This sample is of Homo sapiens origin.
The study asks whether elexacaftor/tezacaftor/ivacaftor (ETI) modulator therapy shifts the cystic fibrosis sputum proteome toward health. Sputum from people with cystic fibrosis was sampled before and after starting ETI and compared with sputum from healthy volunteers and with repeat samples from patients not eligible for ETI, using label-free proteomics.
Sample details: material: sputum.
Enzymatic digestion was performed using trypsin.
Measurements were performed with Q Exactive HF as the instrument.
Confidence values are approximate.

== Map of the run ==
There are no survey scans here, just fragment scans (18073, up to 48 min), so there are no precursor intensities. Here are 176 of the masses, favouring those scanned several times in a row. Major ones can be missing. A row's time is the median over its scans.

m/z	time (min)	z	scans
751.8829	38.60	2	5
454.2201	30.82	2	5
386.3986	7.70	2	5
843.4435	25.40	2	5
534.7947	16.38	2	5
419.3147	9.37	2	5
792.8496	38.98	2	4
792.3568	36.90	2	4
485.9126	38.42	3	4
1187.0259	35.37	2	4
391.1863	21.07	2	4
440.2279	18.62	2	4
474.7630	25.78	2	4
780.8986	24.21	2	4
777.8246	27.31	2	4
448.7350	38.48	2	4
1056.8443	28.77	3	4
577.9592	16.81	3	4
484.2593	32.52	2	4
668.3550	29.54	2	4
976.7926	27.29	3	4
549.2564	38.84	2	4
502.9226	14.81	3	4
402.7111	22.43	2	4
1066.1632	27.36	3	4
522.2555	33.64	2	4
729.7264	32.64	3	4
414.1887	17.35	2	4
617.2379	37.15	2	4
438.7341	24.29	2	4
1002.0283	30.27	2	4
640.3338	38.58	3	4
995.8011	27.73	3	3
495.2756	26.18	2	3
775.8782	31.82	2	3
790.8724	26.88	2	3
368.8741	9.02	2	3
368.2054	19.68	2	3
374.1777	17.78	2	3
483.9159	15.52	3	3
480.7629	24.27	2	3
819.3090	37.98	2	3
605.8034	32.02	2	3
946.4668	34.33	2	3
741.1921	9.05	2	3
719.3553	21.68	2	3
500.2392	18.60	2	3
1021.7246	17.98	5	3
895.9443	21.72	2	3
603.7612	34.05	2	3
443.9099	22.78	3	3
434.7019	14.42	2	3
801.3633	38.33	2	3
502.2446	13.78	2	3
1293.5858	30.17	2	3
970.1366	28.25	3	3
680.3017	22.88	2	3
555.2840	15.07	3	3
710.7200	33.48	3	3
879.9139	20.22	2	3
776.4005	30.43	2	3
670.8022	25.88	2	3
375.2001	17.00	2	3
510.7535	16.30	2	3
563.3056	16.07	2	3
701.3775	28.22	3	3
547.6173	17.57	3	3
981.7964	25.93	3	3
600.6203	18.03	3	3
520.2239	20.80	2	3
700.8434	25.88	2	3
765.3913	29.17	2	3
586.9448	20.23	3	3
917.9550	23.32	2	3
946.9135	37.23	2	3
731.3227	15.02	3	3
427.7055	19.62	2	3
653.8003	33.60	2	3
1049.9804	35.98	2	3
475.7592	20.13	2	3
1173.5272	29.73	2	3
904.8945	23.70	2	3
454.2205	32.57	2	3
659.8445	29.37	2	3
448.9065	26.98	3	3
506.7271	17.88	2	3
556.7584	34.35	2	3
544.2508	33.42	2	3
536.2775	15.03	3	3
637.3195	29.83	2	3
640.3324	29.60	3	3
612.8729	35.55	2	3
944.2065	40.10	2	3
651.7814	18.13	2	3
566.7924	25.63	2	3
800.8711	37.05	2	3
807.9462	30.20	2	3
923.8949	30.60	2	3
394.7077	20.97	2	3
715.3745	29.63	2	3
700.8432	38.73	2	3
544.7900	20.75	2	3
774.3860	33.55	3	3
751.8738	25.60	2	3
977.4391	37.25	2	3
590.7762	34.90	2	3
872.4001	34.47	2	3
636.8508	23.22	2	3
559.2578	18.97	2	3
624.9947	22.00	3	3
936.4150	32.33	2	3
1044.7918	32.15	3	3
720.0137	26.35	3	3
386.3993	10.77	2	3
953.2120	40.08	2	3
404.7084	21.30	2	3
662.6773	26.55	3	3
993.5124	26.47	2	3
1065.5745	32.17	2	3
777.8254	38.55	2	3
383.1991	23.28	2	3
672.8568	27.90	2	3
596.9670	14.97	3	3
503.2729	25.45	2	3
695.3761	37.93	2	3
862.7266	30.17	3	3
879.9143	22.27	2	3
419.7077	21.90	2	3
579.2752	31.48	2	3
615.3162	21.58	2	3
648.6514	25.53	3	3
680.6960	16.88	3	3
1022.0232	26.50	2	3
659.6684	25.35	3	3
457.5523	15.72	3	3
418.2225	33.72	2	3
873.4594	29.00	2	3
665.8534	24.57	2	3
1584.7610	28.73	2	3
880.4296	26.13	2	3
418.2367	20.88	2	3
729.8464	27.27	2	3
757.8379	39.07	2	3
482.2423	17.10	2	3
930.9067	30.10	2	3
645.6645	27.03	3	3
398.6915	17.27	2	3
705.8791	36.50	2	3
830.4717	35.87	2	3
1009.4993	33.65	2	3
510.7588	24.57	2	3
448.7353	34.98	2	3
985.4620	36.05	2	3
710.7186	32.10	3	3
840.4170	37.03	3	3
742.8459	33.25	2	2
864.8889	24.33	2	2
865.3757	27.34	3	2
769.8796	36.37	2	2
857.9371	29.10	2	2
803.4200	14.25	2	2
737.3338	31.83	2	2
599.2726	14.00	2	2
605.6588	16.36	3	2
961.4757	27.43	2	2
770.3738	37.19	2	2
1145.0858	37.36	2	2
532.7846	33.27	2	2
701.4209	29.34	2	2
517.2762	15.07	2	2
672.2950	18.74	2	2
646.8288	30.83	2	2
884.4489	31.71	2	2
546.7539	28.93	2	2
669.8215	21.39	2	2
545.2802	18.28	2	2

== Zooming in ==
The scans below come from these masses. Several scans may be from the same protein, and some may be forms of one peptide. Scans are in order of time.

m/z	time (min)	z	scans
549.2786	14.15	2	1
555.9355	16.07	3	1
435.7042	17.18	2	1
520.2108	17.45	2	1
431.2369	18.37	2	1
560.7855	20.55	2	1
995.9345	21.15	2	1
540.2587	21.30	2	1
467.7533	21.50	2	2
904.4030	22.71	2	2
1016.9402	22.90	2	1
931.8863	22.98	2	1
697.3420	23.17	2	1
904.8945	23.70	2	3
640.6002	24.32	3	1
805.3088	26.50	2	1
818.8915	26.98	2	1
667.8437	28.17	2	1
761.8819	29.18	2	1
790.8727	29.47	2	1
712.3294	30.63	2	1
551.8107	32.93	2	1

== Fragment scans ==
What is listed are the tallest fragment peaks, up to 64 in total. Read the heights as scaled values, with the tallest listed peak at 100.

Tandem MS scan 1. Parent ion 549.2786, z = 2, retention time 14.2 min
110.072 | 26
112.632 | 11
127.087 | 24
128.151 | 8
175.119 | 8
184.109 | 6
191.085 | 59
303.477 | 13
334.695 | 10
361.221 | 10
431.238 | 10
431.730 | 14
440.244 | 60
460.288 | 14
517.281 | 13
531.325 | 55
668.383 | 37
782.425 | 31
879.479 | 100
Marked peaks:
- y1, 175.119
- y3, 361.221
- y4, 460.288
- y5, 531.325
- y6, 668.383
- y6++, 334.695
- y7, 782.425
- y8, 879.479
- y8++, 440.244
- y8-H2O++, 431.238
- y8-NH3++, 431.730
- a2, 191.085
- precursor-CH4SO++, 517.281
- H immonium, 110.072
Rank 1: M[Oxidation]APNHAVVSR
Est. probability: 99%
Other possibilities: n/a
Protein: Lactotransferrin (LTF, P02788)

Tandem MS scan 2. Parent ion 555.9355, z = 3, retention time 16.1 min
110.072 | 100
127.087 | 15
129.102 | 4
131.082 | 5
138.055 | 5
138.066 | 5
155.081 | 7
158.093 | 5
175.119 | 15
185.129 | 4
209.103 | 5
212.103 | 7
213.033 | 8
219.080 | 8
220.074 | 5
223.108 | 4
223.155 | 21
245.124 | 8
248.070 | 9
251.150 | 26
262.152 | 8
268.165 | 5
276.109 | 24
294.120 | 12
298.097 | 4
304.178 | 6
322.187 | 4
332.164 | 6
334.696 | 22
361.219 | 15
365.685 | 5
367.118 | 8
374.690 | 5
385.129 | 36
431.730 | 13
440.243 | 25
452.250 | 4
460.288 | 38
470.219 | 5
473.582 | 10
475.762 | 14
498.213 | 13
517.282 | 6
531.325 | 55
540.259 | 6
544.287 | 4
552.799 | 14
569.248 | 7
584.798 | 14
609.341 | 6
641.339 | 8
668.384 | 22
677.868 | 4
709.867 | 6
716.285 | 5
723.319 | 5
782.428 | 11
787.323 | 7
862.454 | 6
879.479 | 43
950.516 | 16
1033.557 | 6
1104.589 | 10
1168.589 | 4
Relative to scan 1, the neutral mass is about 568.24 Da heavier. Recurring here: that scan's y3, y4, y5, y6, y6++, y7, y8 and y8++.
Marked peaks:
- y1, 175.119
- y2, 262.152
- y3, 361.219
- y4, 460.288
- y5, 531.325
- y6, 668.384
- y6++, 334.696
- y7, 782.428
- y8, 879.479
- y8++, 440.243
- y9, 950.516
- y9++, 475.762
- y11, 1168.589
- y11++, 584.798
- y12++, 641.339
- y13++, 709.867
- y13+++, 473.582
- b2, 248.070
- b3, 385.129
- b4, 498.213
- b5, 569.248
- b6, 716.285
- b7, 787.323
- y1-NH3, 158.093
- y2-NH3, 245.124
- y8-NH3, 862.454
- y8-NH3++, 431.730
- y10-CH4SO, 1033.557
- y11-CH4SO, 1104.589
- y11-CH4SO++, 552.799
- y12-CH4SO++, 609.341
- y13-CH4SO++, 677.868
- b3-H2O, 367.118
- b7-CH4SO, 723.319
- a2, 220.074
- a4, 470.219
- int(LA), 185.129
- int(HA), 209.103
- int(PN), 212.103
- int(AM[Oxidation]), 219.080
- int(HL-CO), 223.155
- int(HL), 251.150
- int(C[Carbamidomethyl]H), 298.097
- int(HLA), 322.187
- int(LAM[Oxidation]), 332.164
- H immonium, 110.072
Rank 1: SC[Carbamidomethyl]HLAM[Oxidation]APNHAVVSR
Est. probability: 99%
Other possibilities: n/a
Protein: Lactotransferrin (LTF, P02788)

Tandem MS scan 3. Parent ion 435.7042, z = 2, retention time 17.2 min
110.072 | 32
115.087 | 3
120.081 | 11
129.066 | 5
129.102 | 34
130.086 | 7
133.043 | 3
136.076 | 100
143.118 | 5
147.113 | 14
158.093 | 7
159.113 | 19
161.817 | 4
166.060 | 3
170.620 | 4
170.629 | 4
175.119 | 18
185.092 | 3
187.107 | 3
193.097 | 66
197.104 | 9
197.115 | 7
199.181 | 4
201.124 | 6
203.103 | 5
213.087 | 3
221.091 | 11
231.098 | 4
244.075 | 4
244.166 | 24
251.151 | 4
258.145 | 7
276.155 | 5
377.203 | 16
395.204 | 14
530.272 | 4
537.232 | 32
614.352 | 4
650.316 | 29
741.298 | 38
Marked peaks:
- y1, 147.113
- y2, 276.155
- y3, 377.203
- y4, 537.232
- y5, 650.316
- b2, 221.091
- y1-H2O, 129.102
- y1-NH3, 130.086
- y2-H2O, 258.145
- a2, 193.097
- int(TE-CO), 203.103
- int(TE-H2O), 213.087
- int(TE), 231.098
- C(cam) immonium, 133.043
- Y immonium, 136.076
Rank 1: GYLC[Carbamidomethyl]TEK
Est. probability: 99%
Other possibilities: n/a
Protein: Protein LEG1 homolog (LEG1, Q6P5S2)

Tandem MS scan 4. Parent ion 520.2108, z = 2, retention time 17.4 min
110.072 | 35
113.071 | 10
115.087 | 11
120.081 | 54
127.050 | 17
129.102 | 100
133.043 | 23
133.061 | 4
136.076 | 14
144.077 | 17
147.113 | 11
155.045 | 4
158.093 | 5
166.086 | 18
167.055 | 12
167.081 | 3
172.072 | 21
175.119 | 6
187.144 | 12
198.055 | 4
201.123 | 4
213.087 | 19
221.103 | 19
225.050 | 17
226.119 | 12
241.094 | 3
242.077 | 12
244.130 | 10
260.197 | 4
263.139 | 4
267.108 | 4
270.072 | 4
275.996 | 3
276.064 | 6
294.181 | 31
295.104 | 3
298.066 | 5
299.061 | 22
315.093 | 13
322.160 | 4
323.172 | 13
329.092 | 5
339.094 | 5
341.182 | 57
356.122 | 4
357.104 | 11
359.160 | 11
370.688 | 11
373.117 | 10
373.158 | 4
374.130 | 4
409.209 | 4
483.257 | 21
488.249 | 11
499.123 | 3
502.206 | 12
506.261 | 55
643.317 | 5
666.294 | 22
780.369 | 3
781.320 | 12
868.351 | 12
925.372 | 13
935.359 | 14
Marked peaks:
- y1, 166.086
- y2, 294.181
- y3, 409.209
- y4, 506.261
- y5, 666.294
- y6, 781.320
- y7, 868.351
- y8, 925.372
- b2, 172.072
- b4, 374.130
- y4-H2O, 488.249
- b2-NH3, 155.045
- b3-H2O, 241.094
- b3-NH3, 242.077
- b4-H2O, 356.122
- b4-NH3, 357.104
- a2, 144.077
- int(PDK), 341.182
- int(DC[Carbamidomethyl]P), 373.117
- F immonium, 120.081
- C(cam) immonium, 133.043
Rank 1: NGSDC[Carbamidomethyl]PDKF
Est. probability: 99%
Other possibilities: n/a
Protein: Lactotransferrin (LTF, P02788)

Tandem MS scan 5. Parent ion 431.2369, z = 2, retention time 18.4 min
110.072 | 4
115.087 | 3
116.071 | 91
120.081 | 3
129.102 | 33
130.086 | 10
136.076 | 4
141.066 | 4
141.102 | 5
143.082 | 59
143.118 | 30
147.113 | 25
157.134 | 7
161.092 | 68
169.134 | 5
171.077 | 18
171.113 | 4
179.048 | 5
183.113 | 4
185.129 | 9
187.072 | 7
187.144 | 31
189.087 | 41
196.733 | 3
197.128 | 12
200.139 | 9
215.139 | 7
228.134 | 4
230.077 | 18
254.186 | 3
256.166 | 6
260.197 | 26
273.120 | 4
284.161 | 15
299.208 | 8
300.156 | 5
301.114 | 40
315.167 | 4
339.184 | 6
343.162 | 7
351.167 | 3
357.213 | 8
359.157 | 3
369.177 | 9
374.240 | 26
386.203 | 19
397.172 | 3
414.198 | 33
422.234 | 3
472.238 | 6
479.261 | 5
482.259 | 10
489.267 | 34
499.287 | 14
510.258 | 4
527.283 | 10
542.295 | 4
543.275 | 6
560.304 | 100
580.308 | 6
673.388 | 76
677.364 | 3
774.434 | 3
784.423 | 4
Marked peaks:
- y1, 147.113
- y2, 260.197
- y3, 374.240
- y4, 489.267
- y5, 560.304
- y6, 673.388
- y7, 774.434
- b2, 189.087
- y1-H2O, 129.102
- y1-NH3, 130.086
- y3-NH3, 357.213
- y4-NH3, 472.238
- y5-H2O, 542.295
- y5-NH3, 543.275
- b2-H2O, 171.077
- b3-H2O, 284.161
- a2, 161.092
- precursor-H2O++, 422.234
- int(LA-CO), 157.134
- int(LA), 185.129
- int(AD), 187.072
- int(TL-CO), 187.144
- int(TL-H2O), 197.128
- int(NI-CO), 200.139
- int(TL), 215.139
- int(NI), 228.134
- int(DN), 230.077
- int(LAD), 300.156
- int(ADN), 301.114
- int(DNI), 343.162
- int(LADN), 414.198
Rank 1: STLADNIK
Est. probability: 99%
Other possibilities: n/a
Protein: Protein LEG1 homolog (LEG1, Q6P5S2)

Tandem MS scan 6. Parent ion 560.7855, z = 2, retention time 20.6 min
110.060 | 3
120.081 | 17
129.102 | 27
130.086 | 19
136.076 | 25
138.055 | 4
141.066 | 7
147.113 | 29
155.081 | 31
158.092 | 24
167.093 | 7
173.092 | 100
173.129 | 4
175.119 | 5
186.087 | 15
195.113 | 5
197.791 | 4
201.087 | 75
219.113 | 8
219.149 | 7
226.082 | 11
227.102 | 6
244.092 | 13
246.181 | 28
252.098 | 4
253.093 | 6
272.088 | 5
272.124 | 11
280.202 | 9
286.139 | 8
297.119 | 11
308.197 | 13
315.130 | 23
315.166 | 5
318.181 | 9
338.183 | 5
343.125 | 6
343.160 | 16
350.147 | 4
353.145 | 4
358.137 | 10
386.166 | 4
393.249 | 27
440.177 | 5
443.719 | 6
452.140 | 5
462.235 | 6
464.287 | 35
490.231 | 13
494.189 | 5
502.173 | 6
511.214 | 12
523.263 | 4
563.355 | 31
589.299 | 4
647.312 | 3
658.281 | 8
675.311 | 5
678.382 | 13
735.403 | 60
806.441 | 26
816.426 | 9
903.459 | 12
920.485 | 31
Marked peaks:
- y1, 147.113
- y2, 246.181
- y3, 393.249
- y4, 464.287
- y5, 563.355
- y6, 678.382
- y7, 735.403
- y8, 806.441
- y9, 920.485
- b2, 201.087
- b3, 315.130
- b4, 386.166
- y1-H2O, 129.102
- y1-NH3, 130.086
- y9-NH3, 903.459
- b3-H2O, 297.119
- a2, 173.092
- int(NA-CO), 158.092
- int(NA), 186.087
- int(AF), 219.113
- int(EN-H2O), 226.082
- int(EN), 244.092
- int(GDV), 272.124
- int(DVA), 286.139
- int(VAF), 318.181
- int(AGDV), 343.160
- int(NAGD), 358.137
- F immonium, 120.081
Rank 1: AENAGDVAFVK
Est. probability: 99%
Other possibilities: n/a
Protein: Lactotransferrin (LTF, P02788)

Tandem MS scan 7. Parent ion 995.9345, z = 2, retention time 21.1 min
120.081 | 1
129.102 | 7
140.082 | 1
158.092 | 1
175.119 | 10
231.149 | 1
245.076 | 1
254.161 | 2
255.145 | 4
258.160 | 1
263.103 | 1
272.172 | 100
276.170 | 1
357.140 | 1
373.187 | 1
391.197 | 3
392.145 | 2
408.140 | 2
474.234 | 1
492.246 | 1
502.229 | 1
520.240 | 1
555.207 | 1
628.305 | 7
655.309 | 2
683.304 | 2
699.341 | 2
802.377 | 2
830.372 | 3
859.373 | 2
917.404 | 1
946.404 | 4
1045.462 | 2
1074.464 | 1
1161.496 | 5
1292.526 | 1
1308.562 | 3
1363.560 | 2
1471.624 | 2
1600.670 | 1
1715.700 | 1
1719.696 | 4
Marked peaks:
- y1, 175.119
- y2, 272.172
- y4, 474.234
- y6, 628.305
- y7, 699.341
- y8, 859.373
- y9, 946.404
- y10, 1074.464
- y11, 1161.496
- y12, 1308.562
- y13, 1471.624
- y14, 1600.670
- y15, 1715.700
- b2, 276.170
- b3, 391.197
- b4, 520.240
- b5, 683.304
- b6, 830.372
- b7, 917.404
- b8, 1045.462
- b10, 1292.526
- b11, 1363.560
- b15, 1719.696
- y1-NH3, 158.092
- y2-H2O, 254.161
- y2-NH3, 255.145
- b2-H2O, 258.160
- b3-H2O, 373.187
- b4-H2O, 502.229
- a4, 492.246
- a5, 655.309
- a6, 802.377
- int(DE), 245.076
- int(FD), 263.103
- int(PGSD), 357.140
- int(FDE), 392.145
- int(DEY), 408.140
- int(FDEY), 555.207
- F immonium, 120.081
Rank 1: KFDEYFSQSC[Carbamidomethyl]APGSDPR
Est. probability: 99%
Other possibilities: n/a
Protein: Lactotransferrin (LTF, P02788)

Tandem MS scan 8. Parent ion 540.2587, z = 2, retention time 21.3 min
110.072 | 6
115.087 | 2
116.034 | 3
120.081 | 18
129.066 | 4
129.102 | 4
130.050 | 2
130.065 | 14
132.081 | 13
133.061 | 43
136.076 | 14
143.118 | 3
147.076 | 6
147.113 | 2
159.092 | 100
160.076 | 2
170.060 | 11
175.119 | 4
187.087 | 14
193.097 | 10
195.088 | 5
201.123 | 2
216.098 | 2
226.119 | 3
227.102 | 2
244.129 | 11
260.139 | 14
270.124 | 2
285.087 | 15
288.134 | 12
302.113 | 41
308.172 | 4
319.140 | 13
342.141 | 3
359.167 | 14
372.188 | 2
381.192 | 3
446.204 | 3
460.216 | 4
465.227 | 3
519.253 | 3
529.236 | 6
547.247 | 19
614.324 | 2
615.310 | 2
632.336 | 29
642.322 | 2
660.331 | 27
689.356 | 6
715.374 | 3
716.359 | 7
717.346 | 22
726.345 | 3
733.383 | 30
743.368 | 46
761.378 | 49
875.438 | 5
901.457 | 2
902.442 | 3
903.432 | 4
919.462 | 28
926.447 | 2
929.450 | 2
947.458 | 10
Marked peaks:
- y1, 133.061
- y2, 319.140
- b3, 359.167
- b4, 460.216
- b5, 547.247
- b6, 660.331
- b7, 761.378
- b7++, 381.192
- b8, 947.458
- y1-NH3, 116.034
- y2-NH3, 302.113
- b3-NH3, 342.141
- b5-H2O, 529.236
- b6-H2O, 642.322
- b7-H2O, 743.368
- b7-H2O++, 372.188
- b8-H2O, 929.450
- b8-H2O++, 465.227
- a5, 519.253
- a6, 632.336
- a7, 733.383
- a8, 919.462
- int(SL), 201.123
- int(TW-CO), 260.139
- int(TW-H2O), 270.124
- int(TW), 288.134
- W immonium, 159.092
Rank 1: RSDTSLTWN
Est. probability: 99%
Other possibilities: n/a
Protein: Lactotransferrin (LTF, P02788)

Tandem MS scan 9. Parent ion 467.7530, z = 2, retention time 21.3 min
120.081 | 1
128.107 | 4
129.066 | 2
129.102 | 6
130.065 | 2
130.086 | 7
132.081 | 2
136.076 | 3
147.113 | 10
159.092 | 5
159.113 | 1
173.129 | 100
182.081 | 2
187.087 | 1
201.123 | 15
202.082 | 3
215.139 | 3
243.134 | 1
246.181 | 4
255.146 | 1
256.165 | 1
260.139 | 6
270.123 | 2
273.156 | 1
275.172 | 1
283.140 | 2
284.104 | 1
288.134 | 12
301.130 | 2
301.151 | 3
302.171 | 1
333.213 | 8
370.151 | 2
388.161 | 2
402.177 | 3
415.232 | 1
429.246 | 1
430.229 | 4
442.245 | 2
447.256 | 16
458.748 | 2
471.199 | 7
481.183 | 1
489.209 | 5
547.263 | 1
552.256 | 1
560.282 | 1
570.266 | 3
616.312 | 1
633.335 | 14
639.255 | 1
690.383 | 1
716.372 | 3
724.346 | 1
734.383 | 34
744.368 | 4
Marked peaks:
- y1, 147.113
- y2, 246.181
- y3, 333.213
- y4, 447.256
- y5, 633.335
- y6, 734.383
- b2, 201.123
- b3, 302.171
- y1-H2O, 129.102
- y1-NH3, 130.086
- y4-H2O, 429.246
- y4-NH3, 430.229
- y5-NH3, 616.312
- y6-H2O, 716.372
- y7-H2O++, 415.232
- a2, 173.129
- precursor-H2O++, 458.748
- int(NS), 202.082
- int(LT), 215.139
- int(TW-CO), 260.139
- int(TW-H2O), 270.123
- int(NSV-H2O), 283.140
- int(TW), 288.134
- int(WN), 301.130
- int(NSV), 301.151
- int(WNS-H2O), 370.151
- int(WNS), 388.161
- int(TWN), 402.177
- int(TWNS), 489.209
- W immonium, 159.092
Rank 1: SLTWNSVK
Est. probability: 99%
Other possibilities: n/a
Protein: Lactotransferrin (LTF, P02788)

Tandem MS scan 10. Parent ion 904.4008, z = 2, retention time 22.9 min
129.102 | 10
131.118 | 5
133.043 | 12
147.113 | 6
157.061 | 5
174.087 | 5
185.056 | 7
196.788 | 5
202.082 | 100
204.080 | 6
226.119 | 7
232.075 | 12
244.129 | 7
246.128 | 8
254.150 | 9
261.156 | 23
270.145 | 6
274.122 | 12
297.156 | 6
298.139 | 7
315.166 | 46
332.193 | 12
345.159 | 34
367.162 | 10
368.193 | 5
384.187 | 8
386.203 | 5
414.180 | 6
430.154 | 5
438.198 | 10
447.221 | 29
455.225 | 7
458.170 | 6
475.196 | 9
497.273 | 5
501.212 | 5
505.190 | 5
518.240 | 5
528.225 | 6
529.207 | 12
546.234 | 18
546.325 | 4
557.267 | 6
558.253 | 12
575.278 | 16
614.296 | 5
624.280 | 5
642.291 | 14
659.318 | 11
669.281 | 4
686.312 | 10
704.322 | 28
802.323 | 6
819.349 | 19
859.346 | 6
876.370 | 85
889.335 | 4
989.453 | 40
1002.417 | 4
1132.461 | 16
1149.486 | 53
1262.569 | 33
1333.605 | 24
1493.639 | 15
Marked peaks:
- y1, 147.113
- y2, 261.156
- y4, 447.221
- y5, 575.278
- y6, 704.322
- y8, 876.370
- y10, 1149.486
- y11, 1262.569
- y12, 1333.605
- y13, 1493.639
- b2, 202.082
- b3, 315.166
- b4, 475.196
- b5, 546.234
- b6, 659.318
- b7, 819.349
- b9, 989.453
- y1-H2O, 129.102
- y2-NH3, 244.129
- y5-H2O, 557.267
- y5-NH3, 558.253
- y6-H2O, 686.312
- y8-NH3, 859.346
- y10-NH3, 1132.461
- b2-NH3, 185.056
- b3-H2O, 297.156
- b3-NH3, 298.139
- b4-NH3, 458.170
- b5-H2O, 528.225
- b5-NH3, 529.207
- b6-NH3, 642.291
- b7-NH3, 802.323
- a2, 174.087
- a5, 518.240
- int(C[Carbamidomethyl]A-CO), 204.080
- int(C[Carbamidomethyl]A), 232.075
- int(LC[Carbamidomethyl]-CO), 246.128
- int(LC[Carbamidomethyl]), 274.122
- int(LC[Carbamidomethyl]A), 345.159
- int(GDEQ), 430.154
- int(C[Carbamidomethyl]ALC[Carbamidomethyl]), 505.190
- C(cam) immonium, 133.043
Rank 1: SNLC[Carbamidomethyl]ALC[Carbamidomethyl]IGDEQGENK
Est. probability: 99%
Other possibilities: n/a
Protein: Lactotransferrin (LTF, P02788)

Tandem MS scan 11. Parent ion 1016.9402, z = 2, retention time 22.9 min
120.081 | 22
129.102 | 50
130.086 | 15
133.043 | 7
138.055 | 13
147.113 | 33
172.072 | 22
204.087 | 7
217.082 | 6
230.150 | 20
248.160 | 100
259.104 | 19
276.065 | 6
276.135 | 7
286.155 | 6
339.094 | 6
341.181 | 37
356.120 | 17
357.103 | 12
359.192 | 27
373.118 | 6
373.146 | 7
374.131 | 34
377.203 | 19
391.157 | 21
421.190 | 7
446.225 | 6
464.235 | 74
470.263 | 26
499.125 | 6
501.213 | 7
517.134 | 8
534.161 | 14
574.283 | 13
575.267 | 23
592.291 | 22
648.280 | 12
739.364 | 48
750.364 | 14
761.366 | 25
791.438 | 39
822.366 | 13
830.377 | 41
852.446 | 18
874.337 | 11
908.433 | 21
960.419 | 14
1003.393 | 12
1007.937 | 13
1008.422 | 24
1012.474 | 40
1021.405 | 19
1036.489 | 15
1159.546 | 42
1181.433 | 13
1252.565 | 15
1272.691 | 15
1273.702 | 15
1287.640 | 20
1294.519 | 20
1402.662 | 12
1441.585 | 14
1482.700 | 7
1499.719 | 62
Relative to scan 4, this peptide measures about 993.46 Da heavier. Recurring here: that scan's b2 and b4. Shifted by that mass: scan 4's y1 to 1159.546 (y9 here), y2 to 1287.640 (y10 here), y3 to 1402.662 (y11 here), y4 to 1499.719 (y12 here).
Marked peaks:
- y1, 147.113
- y2, 248.160
- y3, 377.203
- y4, 464.235
- y5, 592.291
- y6, 739.364
- y7, 852.446
- y8, 1012.474
- y9, 1159.546
- y10, 1287.640
- y11, 1402.662
- y12, 1499.719
- y12++, 750.364
- y13++, 830.377
- b2, 172.072
- b3, 259.104
- b4, 374.131
- b5, 534.161
- b8, 874.337
- b9, 1021.405
- b10, 1181.433
- b11, 1294.519
- b12, 1441.585
- y1-H2O, 129.102
- y1-NH3, 130.086
- y2-H2O, 230.150
- y3-H2O, 359.192
- y4-H2O, 446.225
- y5-H2O, 574.283
- y5-NH3, 575.267
- y12-NH3, 1482.700
- b4-H2O, 356.120
- b4-NH3, 357.103
- b5-NH3, 517.134
- b9-H2O, 1003.393
- precursor-H2O++, 1007.937
- precursor-NH3++, 1008.422
- int(SE), 217.082
- int(DC[Carbamidomethyl]), 276.065
- int(FQ), 276.135
- int(PDK), 341.181
- int(DC[Carbamidomethyl]P), 373.118
- int(FC[Carbamidomethyl]L), 421.190
- int(C[Carbamidomethyl]PDK), 501.213
- int(PDKFC[Carbamidomethyl]), 648.280
- int(PDKFC[Carbamidomethyl]L), 761.366
- F immonium, 120.081
- C(cam) immonium, 133.043
Rank 1: NGSDC[Carbamidomethyl]PDKFC[Carbamidomethyl]LFQSETK
Est. probability: 99%
Other possibilities: n/a
Protein: Lactotransferrin (LTF, P02788)

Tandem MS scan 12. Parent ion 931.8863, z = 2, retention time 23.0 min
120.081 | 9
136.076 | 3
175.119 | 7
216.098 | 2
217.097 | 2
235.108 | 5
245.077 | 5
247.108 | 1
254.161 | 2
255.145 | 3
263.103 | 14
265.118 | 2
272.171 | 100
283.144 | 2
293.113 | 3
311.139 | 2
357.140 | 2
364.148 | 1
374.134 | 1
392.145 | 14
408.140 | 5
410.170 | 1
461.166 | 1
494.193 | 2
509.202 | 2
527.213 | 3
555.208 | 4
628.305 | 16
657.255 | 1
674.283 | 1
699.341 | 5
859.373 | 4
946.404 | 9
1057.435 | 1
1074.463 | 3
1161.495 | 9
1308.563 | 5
Compared with scan 7, this peptide measures about 128.10 Da lighter. Shared peaks include that scan's y2, y6, y7, y8, y9, y10, y11 and y12. Shifted by that mass: scan 7's b3 to 263.103 (b2 here), b4 to 392.145 (b3 here), b5 to 555.208 (b4 here).
Marked peaks:
- y1, 175.119
- y2, 272.171
- y6, 628.305
- y7, 699.341
- y8, 859.373
- y9, 946.404
- y10, 1074.463
- y11, 1161.495
- y12, 1308.563
- b2, 263.103
- b3, 392.145
- b4, 555.208
- y2-H2O, 254.161
- y2-NH3, 255.145
- y10-NH3, 1057.435
- b3-H2O, 374.134
- a2, 235.108
- a3, 364.148
- a4, 527.213
- int(SQ), 216.098
- int(DE), 245.077
- int(EY-CO), 265.118
- int(YF-CO), 283.144
- int(EY), 293.113
- int(YF), 311.139
- int(PGSD), 357.140
- int(DEY), 408.140
- F immonium, 120.081
- Y immonium, 136.076
Rank 1: FDEYFSQSC[Carbamidomethyl]APGSDPR
Est. probability: 99%
Other possibilities: n/a
Protein: Lactotransferrin (LTF, P02788)

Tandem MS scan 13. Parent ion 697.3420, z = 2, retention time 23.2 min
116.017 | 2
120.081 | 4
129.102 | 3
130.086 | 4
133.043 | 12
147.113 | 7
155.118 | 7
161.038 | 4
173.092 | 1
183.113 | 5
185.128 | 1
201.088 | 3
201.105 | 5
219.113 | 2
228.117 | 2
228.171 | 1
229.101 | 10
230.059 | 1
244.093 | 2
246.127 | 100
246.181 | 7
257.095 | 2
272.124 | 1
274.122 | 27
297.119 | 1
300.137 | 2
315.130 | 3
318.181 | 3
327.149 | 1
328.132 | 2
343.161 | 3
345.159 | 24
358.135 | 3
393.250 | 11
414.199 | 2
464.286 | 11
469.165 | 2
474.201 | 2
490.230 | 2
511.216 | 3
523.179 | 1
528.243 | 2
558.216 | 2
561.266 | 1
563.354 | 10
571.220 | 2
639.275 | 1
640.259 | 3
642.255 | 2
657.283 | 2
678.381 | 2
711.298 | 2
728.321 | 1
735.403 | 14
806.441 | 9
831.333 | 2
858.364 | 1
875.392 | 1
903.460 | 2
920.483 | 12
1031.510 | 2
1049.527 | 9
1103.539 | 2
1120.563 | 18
Compared with scan 6, the neutral mass is about 273.11 Da heavier. The peaks in common include that scan's y2, y3, y4, y5, y6, y7, y8 and y9. Shifted by that mass: that scan's b2 to 474.201 (b4 here).
Marked peaks:
- y1, 147.113
- y2, 246.181
- y3, 393.250
- y4, 464.286
- y5, 563.354
- y6, 678.381
- y7, 735.403
- y8, 806.441
- y9, 920.483
- y10, 1049.527
- y11, 1120.563
- b2, 274.122
- b3, 345.159
- b4, 474.201
- b8, 831.333
- y1-H2O, 129.102
- y1-NH3, 130.086
- y2-H2O, 228.171
- y9-NH3, 903.460
- y10-H2O, 1031.510
- y11-NH3, 1103.539
- b3-H2O, 327.149
- b5-NH3, 571.220
- b6-NH3, 642.255
- a1, 133.043
- a2, 246.127
- int(AE-CO), 173.092
- int(LA), 185.128
- int(AE), 201.088
- int(AF), 219.113
- int(EN), 244.093
- int(GDV), 272.124
- int(AEN-H2O), 297.119
- int(AEN), 315.130
- int(VAF), 318.181
- int(AGDV), 343.161
- int(NAGD), 358.135
- F immonium, 120.081
Rank 1: C[Carbamidomethyl]LAENAGDVAFVK
Est. probability: 99%
Other possibilities: n/a
Protein: Lactotransferrin (LTF, P02788)

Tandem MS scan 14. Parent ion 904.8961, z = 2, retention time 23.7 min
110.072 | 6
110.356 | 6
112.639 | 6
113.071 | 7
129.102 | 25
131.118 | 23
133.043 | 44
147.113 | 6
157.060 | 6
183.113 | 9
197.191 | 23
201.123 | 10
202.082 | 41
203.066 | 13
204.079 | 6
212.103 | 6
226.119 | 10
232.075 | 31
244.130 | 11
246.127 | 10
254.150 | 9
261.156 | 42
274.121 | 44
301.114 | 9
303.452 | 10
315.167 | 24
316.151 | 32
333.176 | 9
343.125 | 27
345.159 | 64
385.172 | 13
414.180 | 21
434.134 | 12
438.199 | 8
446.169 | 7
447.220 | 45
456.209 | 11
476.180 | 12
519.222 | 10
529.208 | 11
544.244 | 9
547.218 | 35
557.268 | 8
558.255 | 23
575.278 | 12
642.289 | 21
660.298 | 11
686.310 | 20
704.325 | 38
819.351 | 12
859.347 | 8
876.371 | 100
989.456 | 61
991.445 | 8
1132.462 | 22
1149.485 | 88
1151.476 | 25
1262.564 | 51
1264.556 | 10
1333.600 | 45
Relative to scan 10, this peptide measures about 0.99 Da heavier. The peaks in common include scan 10's y2, y4, y5, y6, y8, y10, y11 and y12. Shifted by that mass: that scan's b2 to 203.066, b3 to 316.151, b4 to 476.180, b5 to 547.218, b6 to 660.298.
Marked peaks:
- y1, 147.113
- y2, 261.156
- y4, 447.220
- y5, 575.278
- y6, 704.325
- y7, 819.351
- y8, 876.371
- y9, 989.456
- y10, 1149.485
- y11, 1262.564
- y12, 1333.600
- b2, 203.066
- b3, 316.151
- b4, 476.180
- b5, 547.218
- b6, 660.298
- y1-H2O, 129.102
- y2-NH3, 244.130
- y5-H2O, 557.268
- y5-NH3, 558.255
- y6-H2O, 686.310
- y8-NH3, 859.347
- y10-NH3, 1132.462
- b5-H2O, 529.208
- b6-H2O, 642.289
- a5, 519.222
- int(C[Carbamidomethyl]A-CO), 204.079
- int(C[Carbamidomethyl]A), 232.075
- int(LC[Carbamidomethyl]-CO), 246.127
- int(LC[Carbamidomethyl]), 274.121
- int(GEN), 301.114
- int(LC[Carbamidomethyl]A), 345.159
- int(C[Carbamidomethyl]IGD), 446.169
- C(cam) immonium, 133.043
Rank 1: SN[Deamidated]LC[Carbamidomethyl]ALC[Carbamidomethyl]IGDEQGENK
Est. probability: 95%
Other possibilities: n/a
Protein: Lactotransferrin (LTF, P02788)

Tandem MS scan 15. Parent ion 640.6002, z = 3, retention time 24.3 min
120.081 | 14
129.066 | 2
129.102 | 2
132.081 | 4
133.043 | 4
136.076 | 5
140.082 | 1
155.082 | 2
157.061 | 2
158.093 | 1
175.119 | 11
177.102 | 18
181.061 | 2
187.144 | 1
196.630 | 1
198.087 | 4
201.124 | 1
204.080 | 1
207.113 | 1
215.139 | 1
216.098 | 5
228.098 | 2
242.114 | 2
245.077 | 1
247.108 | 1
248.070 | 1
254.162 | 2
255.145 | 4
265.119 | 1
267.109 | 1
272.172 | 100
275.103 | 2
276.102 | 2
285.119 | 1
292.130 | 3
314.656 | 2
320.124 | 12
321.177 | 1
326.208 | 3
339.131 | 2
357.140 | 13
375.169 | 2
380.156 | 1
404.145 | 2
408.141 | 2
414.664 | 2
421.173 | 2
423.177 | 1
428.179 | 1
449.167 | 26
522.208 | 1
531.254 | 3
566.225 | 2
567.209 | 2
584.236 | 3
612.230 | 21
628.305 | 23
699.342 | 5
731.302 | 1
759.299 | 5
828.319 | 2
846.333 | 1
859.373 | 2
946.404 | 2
Relative to scan 12, the neutral mass is about 57.02 Da heavier. The peaks in common include scan 12's y1, y2, y6, y7, y8 and y9. Shifted by that mass: scan 12's b2 to 320.124, b3 to 449.167, b4 to 612.230.
Marked peaks:
- y1, 175.119
- y2, 272.172
- y5, 531.254
- y6, 628.305
- y6++, 314.656
- y7, 699.342
- y8, 859.373
- y9, 946.404
- b2, 320.124
- b3, 449.167
- b4, 612.230
- b5, 759.299
- b6, 846.333
- y1-NH3, 158.093
- y2-H2O, 254.162
- y2-NH3, 255.145
- b6-H2O, 828.319
- a1, 177.102
- a2, 292.130
- a3, 421.173
- a4, 584.236
- a5, 731.302
- int(PG), 155.082
- int(SQ-H2O), 198.087
- int(SQ), 216.098
- int(PGS), 242.114
- int(DE), 245.077
- int(SC[Carbamidomethyl]), 248.070
- int(PGSD), 357.140
- int(DEY), 408.141
- F immonium, 120.081
- C(cam) immonium, 133.043
- Y immonium, 136.076
Rank 1: [Carbamidomethyl]-FDEYFSQSC[Carbamidomethyl]APGSDPR
Est. probability: 75%
Other possibilities: n/a
Protein: Lactotransferrin (LTF, P02788), if the peptide is right

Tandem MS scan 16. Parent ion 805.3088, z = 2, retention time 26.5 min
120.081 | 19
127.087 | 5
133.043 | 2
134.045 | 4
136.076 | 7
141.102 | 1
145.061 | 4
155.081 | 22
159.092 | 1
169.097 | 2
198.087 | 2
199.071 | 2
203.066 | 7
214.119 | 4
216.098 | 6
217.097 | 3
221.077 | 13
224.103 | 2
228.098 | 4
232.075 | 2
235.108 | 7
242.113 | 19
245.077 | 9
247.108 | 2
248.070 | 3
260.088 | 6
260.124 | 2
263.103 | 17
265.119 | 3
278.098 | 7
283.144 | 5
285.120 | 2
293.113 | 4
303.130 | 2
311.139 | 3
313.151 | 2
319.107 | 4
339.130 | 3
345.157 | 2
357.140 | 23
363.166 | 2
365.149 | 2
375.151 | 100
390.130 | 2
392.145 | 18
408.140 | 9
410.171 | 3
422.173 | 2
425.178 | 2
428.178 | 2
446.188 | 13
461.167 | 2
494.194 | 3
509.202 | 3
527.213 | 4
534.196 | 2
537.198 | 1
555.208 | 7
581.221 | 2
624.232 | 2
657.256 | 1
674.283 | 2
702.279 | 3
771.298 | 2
Against scan 12, this peptide measures about 253.15 Da lighter. Shared peaks include that scan's b2, b3 and b4. Moved by the same mass: scan 12's y6 to 375.151 (y4 here), y7 to 446.188 (y5 here).
Marked peaks:
- y1, 134.045
- y2, 221.077
- y3, 278.098
- y4, 375.151
- y5, 446.188
- b2, 263.103
- b3, 392.145
- b4, 555.208
- b5, 702.279
- y2-H2O, 203.066
- y3-H2O, 260.088
- y4-H2O, 357.140
- y5-H2O, 428.178
- b4-H2O, 537.198
- b6-H2O, 771.298
- a2, 235.108
- a4, 527.213
- a5, 674.283
- int(PG-CO), 127.087
- int(AP-CO), 141.102
- int(GS), 145.061
- int(PG), 155.081
- int(AP), 169.097
- int(SQ-H2O), 198.087
- int(SQ), 216.098
- int(PGS-H2O), 224.103
- int(C[Carbamidomethyl]A), 232.075
- int(PGS), 242.113
- int(DE), 245.077
- int(SC[Carbamidomethyl]), 248.070
- int(EY-CO), 265.119
- int(YF-CO), 283.144
- int(SQS-H2O), 285.120
- int(EY), 293.113
- int(SQS), 303.130
- int(YF), 311.139
- int(APGS), 313.151
- int(SC[Carbamidomethyl]A), 319.107
- int(FSQ-H2O), 345.157
- int(FSQ), 363.166
- int(DEY-H2O), 390.130
- int(DEY), 408.140
- F immonium, 120.081
- C(cam) immonium, 133.043
- Y immonium, 136.076
Rank 1: FDEYFSQSC[Carbamidomethyl]APGSD
Est. probability: 99%
Other possibilities: n/a
Protein: Lactotransferrin (LTF, P02788)

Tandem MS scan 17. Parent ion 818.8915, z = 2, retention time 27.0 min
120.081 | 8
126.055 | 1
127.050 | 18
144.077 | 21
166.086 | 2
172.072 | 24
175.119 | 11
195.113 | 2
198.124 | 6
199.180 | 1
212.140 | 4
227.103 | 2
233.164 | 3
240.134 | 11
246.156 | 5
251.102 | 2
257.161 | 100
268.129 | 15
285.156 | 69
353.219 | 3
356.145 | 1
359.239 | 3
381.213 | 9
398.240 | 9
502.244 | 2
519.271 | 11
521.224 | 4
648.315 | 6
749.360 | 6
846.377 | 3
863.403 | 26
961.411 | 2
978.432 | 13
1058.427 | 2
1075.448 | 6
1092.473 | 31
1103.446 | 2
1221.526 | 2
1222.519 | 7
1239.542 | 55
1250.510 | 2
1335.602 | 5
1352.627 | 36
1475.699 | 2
Marked peaks:
- y1, 175.119
- y2, 246.156
- y3, 359.239
- y4, 519.271
- y5, 648.315
- y6, 749.360
- y7, 863.403
- y8, 978.432
- y9, 1092.473
- y10, 1239.542
- y11, 1352.627
- b1, 172.072
- b2, 285.156
- b3, 398.240
- y4-NH3, 502.244
- y7-NH3, 846.377
- y8-NH3, 961.411
- y9-NH3, 1075.448
- y10-H2O, 1221.526
- y10-NH3, 1222.519
- y11-NH3, 1335.602
- b2-NH3, 268.129
- b3-NH3, 381.213
- a1, 144.077
- a2, 257.161
- F immonium, 120.081
Rank 1: [Carbamidomethyl]-NLLFNDNTEC[Carbamidomethyl]LAR
Est. probability: 75%
Other possibilities: n/a
Protein: Lactotransferrin (LTF, P02788), if the peptide is right

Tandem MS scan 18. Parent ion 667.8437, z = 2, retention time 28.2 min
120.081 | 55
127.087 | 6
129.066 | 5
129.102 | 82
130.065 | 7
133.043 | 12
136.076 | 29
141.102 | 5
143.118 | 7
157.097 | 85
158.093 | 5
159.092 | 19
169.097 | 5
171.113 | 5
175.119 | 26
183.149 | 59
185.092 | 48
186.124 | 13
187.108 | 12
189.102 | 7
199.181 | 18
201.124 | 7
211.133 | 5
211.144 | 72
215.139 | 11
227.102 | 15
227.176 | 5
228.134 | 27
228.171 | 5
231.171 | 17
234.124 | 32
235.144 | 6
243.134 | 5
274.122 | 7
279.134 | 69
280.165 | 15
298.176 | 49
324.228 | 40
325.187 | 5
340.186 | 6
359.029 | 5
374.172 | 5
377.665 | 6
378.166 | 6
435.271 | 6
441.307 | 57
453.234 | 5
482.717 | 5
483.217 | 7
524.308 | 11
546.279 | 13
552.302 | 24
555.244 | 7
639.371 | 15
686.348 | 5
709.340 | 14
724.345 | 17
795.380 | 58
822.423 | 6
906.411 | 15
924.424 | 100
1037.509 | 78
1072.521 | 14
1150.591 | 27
Marked peaks:
- y1, 175.119
- y3, 435.271
- y5, 724.345
- y6, 795.380
- y7, 924.424
- y8, 1037.509
- y9, 1150.591
- b2, 185.092
- b3, 298.176
- y1-NH3, 158.093
- y7-H2O, 906.411
- b3-H2O, 280.165
- a2, 157.097
- int(PL-CO), 183.149
- int(LL-CO), 199.181
- int(PL), 211.144
- int(LE-CO), 215.139
- int(LL), 227.176
- int(LE), 243.134
- int(PLL), 324.228
- int(PLLEA), 524.308
- F immonium, 120.081
- C(cam) immonium, 133.043
Rank 1: SPLLEAC[Carbamidomethyl]EFLR
Est. probability: 99%
Other possibilities: n/a
Protein: Lactotransferrin (LTF, P02788)

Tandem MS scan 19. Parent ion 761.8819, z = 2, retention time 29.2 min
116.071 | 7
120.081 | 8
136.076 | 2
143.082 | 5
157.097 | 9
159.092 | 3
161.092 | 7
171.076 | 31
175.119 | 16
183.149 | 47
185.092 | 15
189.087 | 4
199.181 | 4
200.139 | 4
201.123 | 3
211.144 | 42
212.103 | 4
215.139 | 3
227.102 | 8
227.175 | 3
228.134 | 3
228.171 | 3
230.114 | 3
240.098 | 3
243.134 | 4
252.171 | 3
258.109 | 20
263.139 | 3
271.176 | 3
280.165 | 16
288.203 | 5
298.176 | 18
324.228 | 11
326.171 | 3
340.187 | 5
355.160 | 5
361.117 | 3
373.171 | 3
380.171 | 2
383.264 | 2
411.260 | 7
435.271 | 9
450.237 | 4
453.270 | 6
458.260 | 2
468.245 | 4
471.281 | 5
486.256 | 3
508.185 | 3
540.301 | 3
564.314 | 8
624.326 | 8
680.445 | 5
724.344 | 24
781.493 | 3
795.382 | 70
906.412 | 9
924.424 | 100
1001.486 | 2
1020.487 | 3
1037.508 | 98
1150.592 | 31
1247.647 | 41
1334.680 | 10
Against scan 18, the neutral mass is about 188.08 Da heavier. Shared peaks include that scan's y1, y3, y5, y6, y7, y8 and y9. Moved by the same mass: that scan's b2 to 373.171 (b4 here), b3 to 486.256 (b5 here).
Marked peaks:
- y1, 175.119
- y2, 288.203
- y3, 435.271
- y4, 564.314
- y5, 724.344
- y6, 795.382
- y7, 924.424
- y8, 1037.508
- y9, 1150.592
- y10, 1247.647
- y10++, 624.326
- y11, 1334.680
- b2, 189.087
- b4, 373.171
- b5, 486.256
- y2-NH3, 271.176
- y7-H2O, 906.412
- y8-NH3, 1020.487
- b2-H2O, 171.076
- b3-H2O, 258.109
- b4-H2O, 355.160
- b5-H2O, 468.245
- a2, 161.092
- a5, 458.260
- int(SP-CO), 157.097
- int(PL-CO), 183.149
- int(SP), 185.092
- int(LL-CO), 199.181
- int(PL), 211.144
- int(LE-CO), 215.139
- int(LL), 227.175
- int(LE), 243.134
- int(SPL-H2O), 280.165
- int(SPL), 298.176
- int(PLL), 324.228
- int(EAC[Carbamidomethyl]), 361.117
- int(SPLL), 411.260
- int(PLLE), 453.270
- int(AC[Carbamidomethyl]EF), 508.185
- F immonium, 120.081
Rank 1: STSPLLEAC[Carbamidomethyl]EFLR
Est. probability: 99%
Other possibilities: n/a
Protein: Lactotransferrin (LTF, P02788)

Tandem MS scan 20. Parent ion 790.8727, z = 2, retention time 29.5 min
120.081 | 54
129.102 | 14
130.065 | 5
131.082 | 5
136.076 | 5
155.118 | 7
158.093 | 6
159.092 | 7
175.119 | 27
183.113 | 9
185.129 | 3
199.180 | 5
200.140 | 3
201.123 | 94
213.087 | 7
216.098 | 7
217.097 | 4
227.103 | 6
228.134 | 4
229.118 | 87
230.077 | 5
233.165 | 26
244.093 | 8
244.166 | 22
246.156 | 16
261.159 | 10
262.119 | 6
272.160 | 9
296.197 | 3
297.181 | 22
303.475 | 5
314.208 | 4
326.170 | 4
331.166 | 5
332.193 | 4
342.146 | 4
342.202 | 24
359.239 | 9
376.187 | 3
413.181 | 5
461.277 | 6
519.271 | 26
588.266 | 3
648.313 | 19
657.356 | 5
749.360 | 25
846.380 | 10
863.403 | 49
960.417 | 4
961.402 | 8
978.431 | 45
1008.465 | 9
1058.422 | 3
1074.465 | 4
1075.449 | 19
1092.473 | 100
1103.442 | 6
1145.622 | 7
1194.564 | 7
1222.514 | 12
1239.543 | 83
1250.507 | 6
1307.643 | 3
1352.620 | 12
Marked peaks:
- y1, 175.119
- y2, 246.156
- y3, 359.239
- y4, 519.271
- y5, 648.313
- y6, 749.360
- y7, 863.403
- y8, 978.431
- y9, 1092.473
- y10, 1239.543
- y11, 1352.620
- b2, 229.118
- b3, 342.202
- b10, 1222.514
- y1-NH3, 158.093
- y7-NH3, 846.380
- y8-H2O, 960.417
- y8-NH3, 961.402
- y9-H2O, 1074.465
- y9-NH3, 1075.449
- a2, 201.123
- a3, 314.208
- int(LA), 185.129
- int(NT), 216.098
- int(ND), 230.077
- int(LF-CO), 233.165
- int(LF), 261.159
- int(FN), 262.119
- F immonium, 120.081
Rank 1: N[Deamidated]LLFNDNTEC[Carbamidomethyl]LAR
Est. probability: 98%
Other possibilities: n/a
Protein: Lactotransferrin (LTF, P02788)

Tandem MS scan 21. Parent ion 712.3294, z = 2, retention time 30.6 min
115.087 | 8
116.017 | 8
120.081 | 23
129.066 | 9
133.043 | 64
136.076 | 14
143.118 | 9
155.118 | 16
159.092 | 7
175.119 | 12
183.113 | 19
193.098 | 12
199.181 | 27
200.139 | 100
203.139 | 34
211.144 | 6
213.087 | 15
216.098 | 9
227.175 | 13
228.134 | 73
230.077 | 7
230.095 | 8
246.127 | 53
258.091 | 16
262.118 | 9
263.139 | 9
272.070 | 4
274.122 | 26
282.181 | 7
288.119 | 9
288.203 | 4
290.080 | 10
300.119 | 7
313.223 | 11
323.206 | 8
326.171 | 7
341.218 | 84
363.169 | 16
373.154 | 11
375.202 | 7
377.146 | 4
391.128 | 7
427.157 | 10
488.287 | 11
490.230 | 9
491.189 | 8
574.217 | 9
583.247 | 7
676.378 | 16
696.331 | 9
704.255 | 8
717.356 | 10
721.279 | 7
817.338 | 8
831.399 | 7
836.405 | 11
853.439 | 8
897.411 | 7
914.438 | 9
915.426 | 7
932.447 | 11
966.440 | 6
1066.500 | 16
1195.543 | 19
Marked peaks:
- y2, 203.139
- y3, 363.169
- b2, 228.134
- b3, 341.218
- b4, 488.287
- b6, 717.356
- b7, 831.399
- b8, 932.447
- b3-H2O, 323.206
- b8-H2O, 914.438
- b8-NH3, 915.426
- a2, 200.139
- a3, 313.223
- int(LFN), 375.202
- int(FND), 377.146
- int(TEC[Carbamidomethyl]), 391.128
- int(LFND), 490.230
- int(FNDN), 491.189
- F immonium, 120.081
- C(cam) immonium, 133.043
Rank 1: NLLFNDNTEC[Carbamidomethyl]LA
Est. probability: 99%
Other possibilities: n/a
Protein: Lactotransferrin (LTF, P02788)

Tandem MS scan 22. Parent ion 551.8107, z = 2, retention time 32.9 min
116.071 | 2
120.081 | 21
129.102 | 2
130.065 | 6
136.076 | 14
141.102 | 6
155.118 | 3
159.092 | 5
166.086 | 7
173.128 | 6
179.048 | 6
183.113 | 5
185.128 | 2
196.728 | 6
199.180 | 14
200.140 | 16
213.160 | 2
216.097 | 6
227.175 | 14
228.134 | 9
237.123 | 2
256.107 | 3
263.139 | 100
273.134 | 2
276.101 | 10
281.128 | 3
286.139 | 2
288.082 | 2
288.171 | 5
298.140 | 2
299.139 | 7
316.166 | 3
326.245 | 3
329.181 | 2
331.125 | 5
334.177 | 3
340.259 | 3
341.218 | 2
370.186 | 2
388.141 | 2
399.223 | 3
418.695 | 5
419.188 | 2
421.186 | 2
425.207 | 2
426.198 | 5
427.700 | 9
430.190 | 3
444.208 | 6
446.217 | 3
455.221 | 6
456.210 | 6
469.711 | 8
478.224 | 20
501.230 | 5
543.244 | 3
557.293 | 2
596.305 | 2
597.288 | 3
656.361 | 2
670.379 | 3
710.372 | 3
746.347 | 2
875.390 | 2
Marked peaks:
- y1, 166.086
- y2, 263.139
- y3, 334.177
- b2, 227.175
- b3, 340.259
- b6, 670.379
- y3-H2O, 316.166
- a2, 199.180
- int(DVA), 286.139
- int(LNT), 329.181
- int(NTD), 331.125
- int(LLN), 341.218
- int(NTDV), 430.190
- int(LNTD), 444.208
- F immonium, 120.081
Rank 1: ILLNTDVAPF
Est. probability: 99%
Other possibilities: n/a
Protein: Protein LEG1 homolog (LEG1, Q6P5S2)

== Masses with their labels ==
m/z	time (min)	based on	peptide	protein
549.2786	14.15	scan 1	M[Oxidation]APNHAVVSR	LTF
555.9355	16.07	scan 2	SC[Carbamidomethyl]HLAM[Oxidation]APNHAVVSR	LTF
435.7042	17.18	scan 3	GYLC[Carbamidomethyl]TEK	LEG1
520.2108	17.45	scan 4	NGSDC[Carbamidomethyl]PDKF	LTF
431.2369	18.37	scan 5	STLADNIK	LEG1
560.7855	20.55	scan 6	AENAGDVAFVK	LTF
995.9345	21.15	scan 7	KFDEYFSQSC[Carbamidomethyl]APGSDPR	LTF
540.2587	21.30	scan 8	RSDTSLTWN	LTF
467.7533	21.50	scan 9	SLTWNSVK	LTF
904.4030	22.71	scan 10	SNLC[Carbamidomethyl]ALC[Carbamidomethyl]IGDEQGENK	LTF
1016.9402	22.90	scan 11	NGSDC[Carbamidomethyl]PDKFC[Carbamidomethyl]LFQSETK	LTF
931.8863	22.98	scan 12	FDEYFSQSC[Carbamidomethyl]APGSDPR	LTF
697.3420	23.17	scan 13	C[Carbamidomethyl]LAENAGDVAFVK	LTF
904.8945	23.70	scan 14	SN[Deamidated]LC[Carbamidomethyl]ALC[Carbamidomethyl]IGDEQGENK	LTF
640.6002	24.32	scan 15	[Carbamidomethyl]-FDEYFSQSC[Carbamidomethyl]APGSDPR (uncertain)	LTF, if the peptide is right
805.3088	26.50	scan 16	FDEYFSQSC[Carbamidomethyl]APGSD	LTF
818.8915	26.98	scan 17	[Carbamidomethyl]-NLLFNDNTEC[Carbamidomethyl]LAR (uncertain)	LTF, if the peptide is right
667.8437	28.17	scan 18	SPLLEAC[Carbamidomethyl]EFLR	LTF
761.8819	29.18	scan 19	STSPLLEAC[Carbamidomethyl]EFLR	LTF
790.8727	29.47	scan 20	N[Deamidated]LLFNDNTEC[Carbamidomethyl]LAR	LTF
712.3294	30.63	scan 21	NLLFNDNTEC[Carbamidomethyl]LA	LTF
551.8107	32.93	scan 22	ILLNTDVAPF	LEG1

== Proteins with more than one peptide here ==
- Scans 1, 2, 4, 6, 7, 8, 9, 10, 11, 12, 13, 14, 16, 18, 19, 20 and 21: 16 peptides of Lactotransferrin (LTF, P02788). These scans cover residues 462-473, 503-535, 553-565, 607-621, 642-671 and 697-709 of its 710 residues. Scans 15 and 17 may belong here too.
- Scans 3, 5 and 22: 3 peptides of Protein LEG1 homolog (LEG1, Q6P5S2). These scans cover residues 213-220, 270-279 and 305-311 of its 330 residues.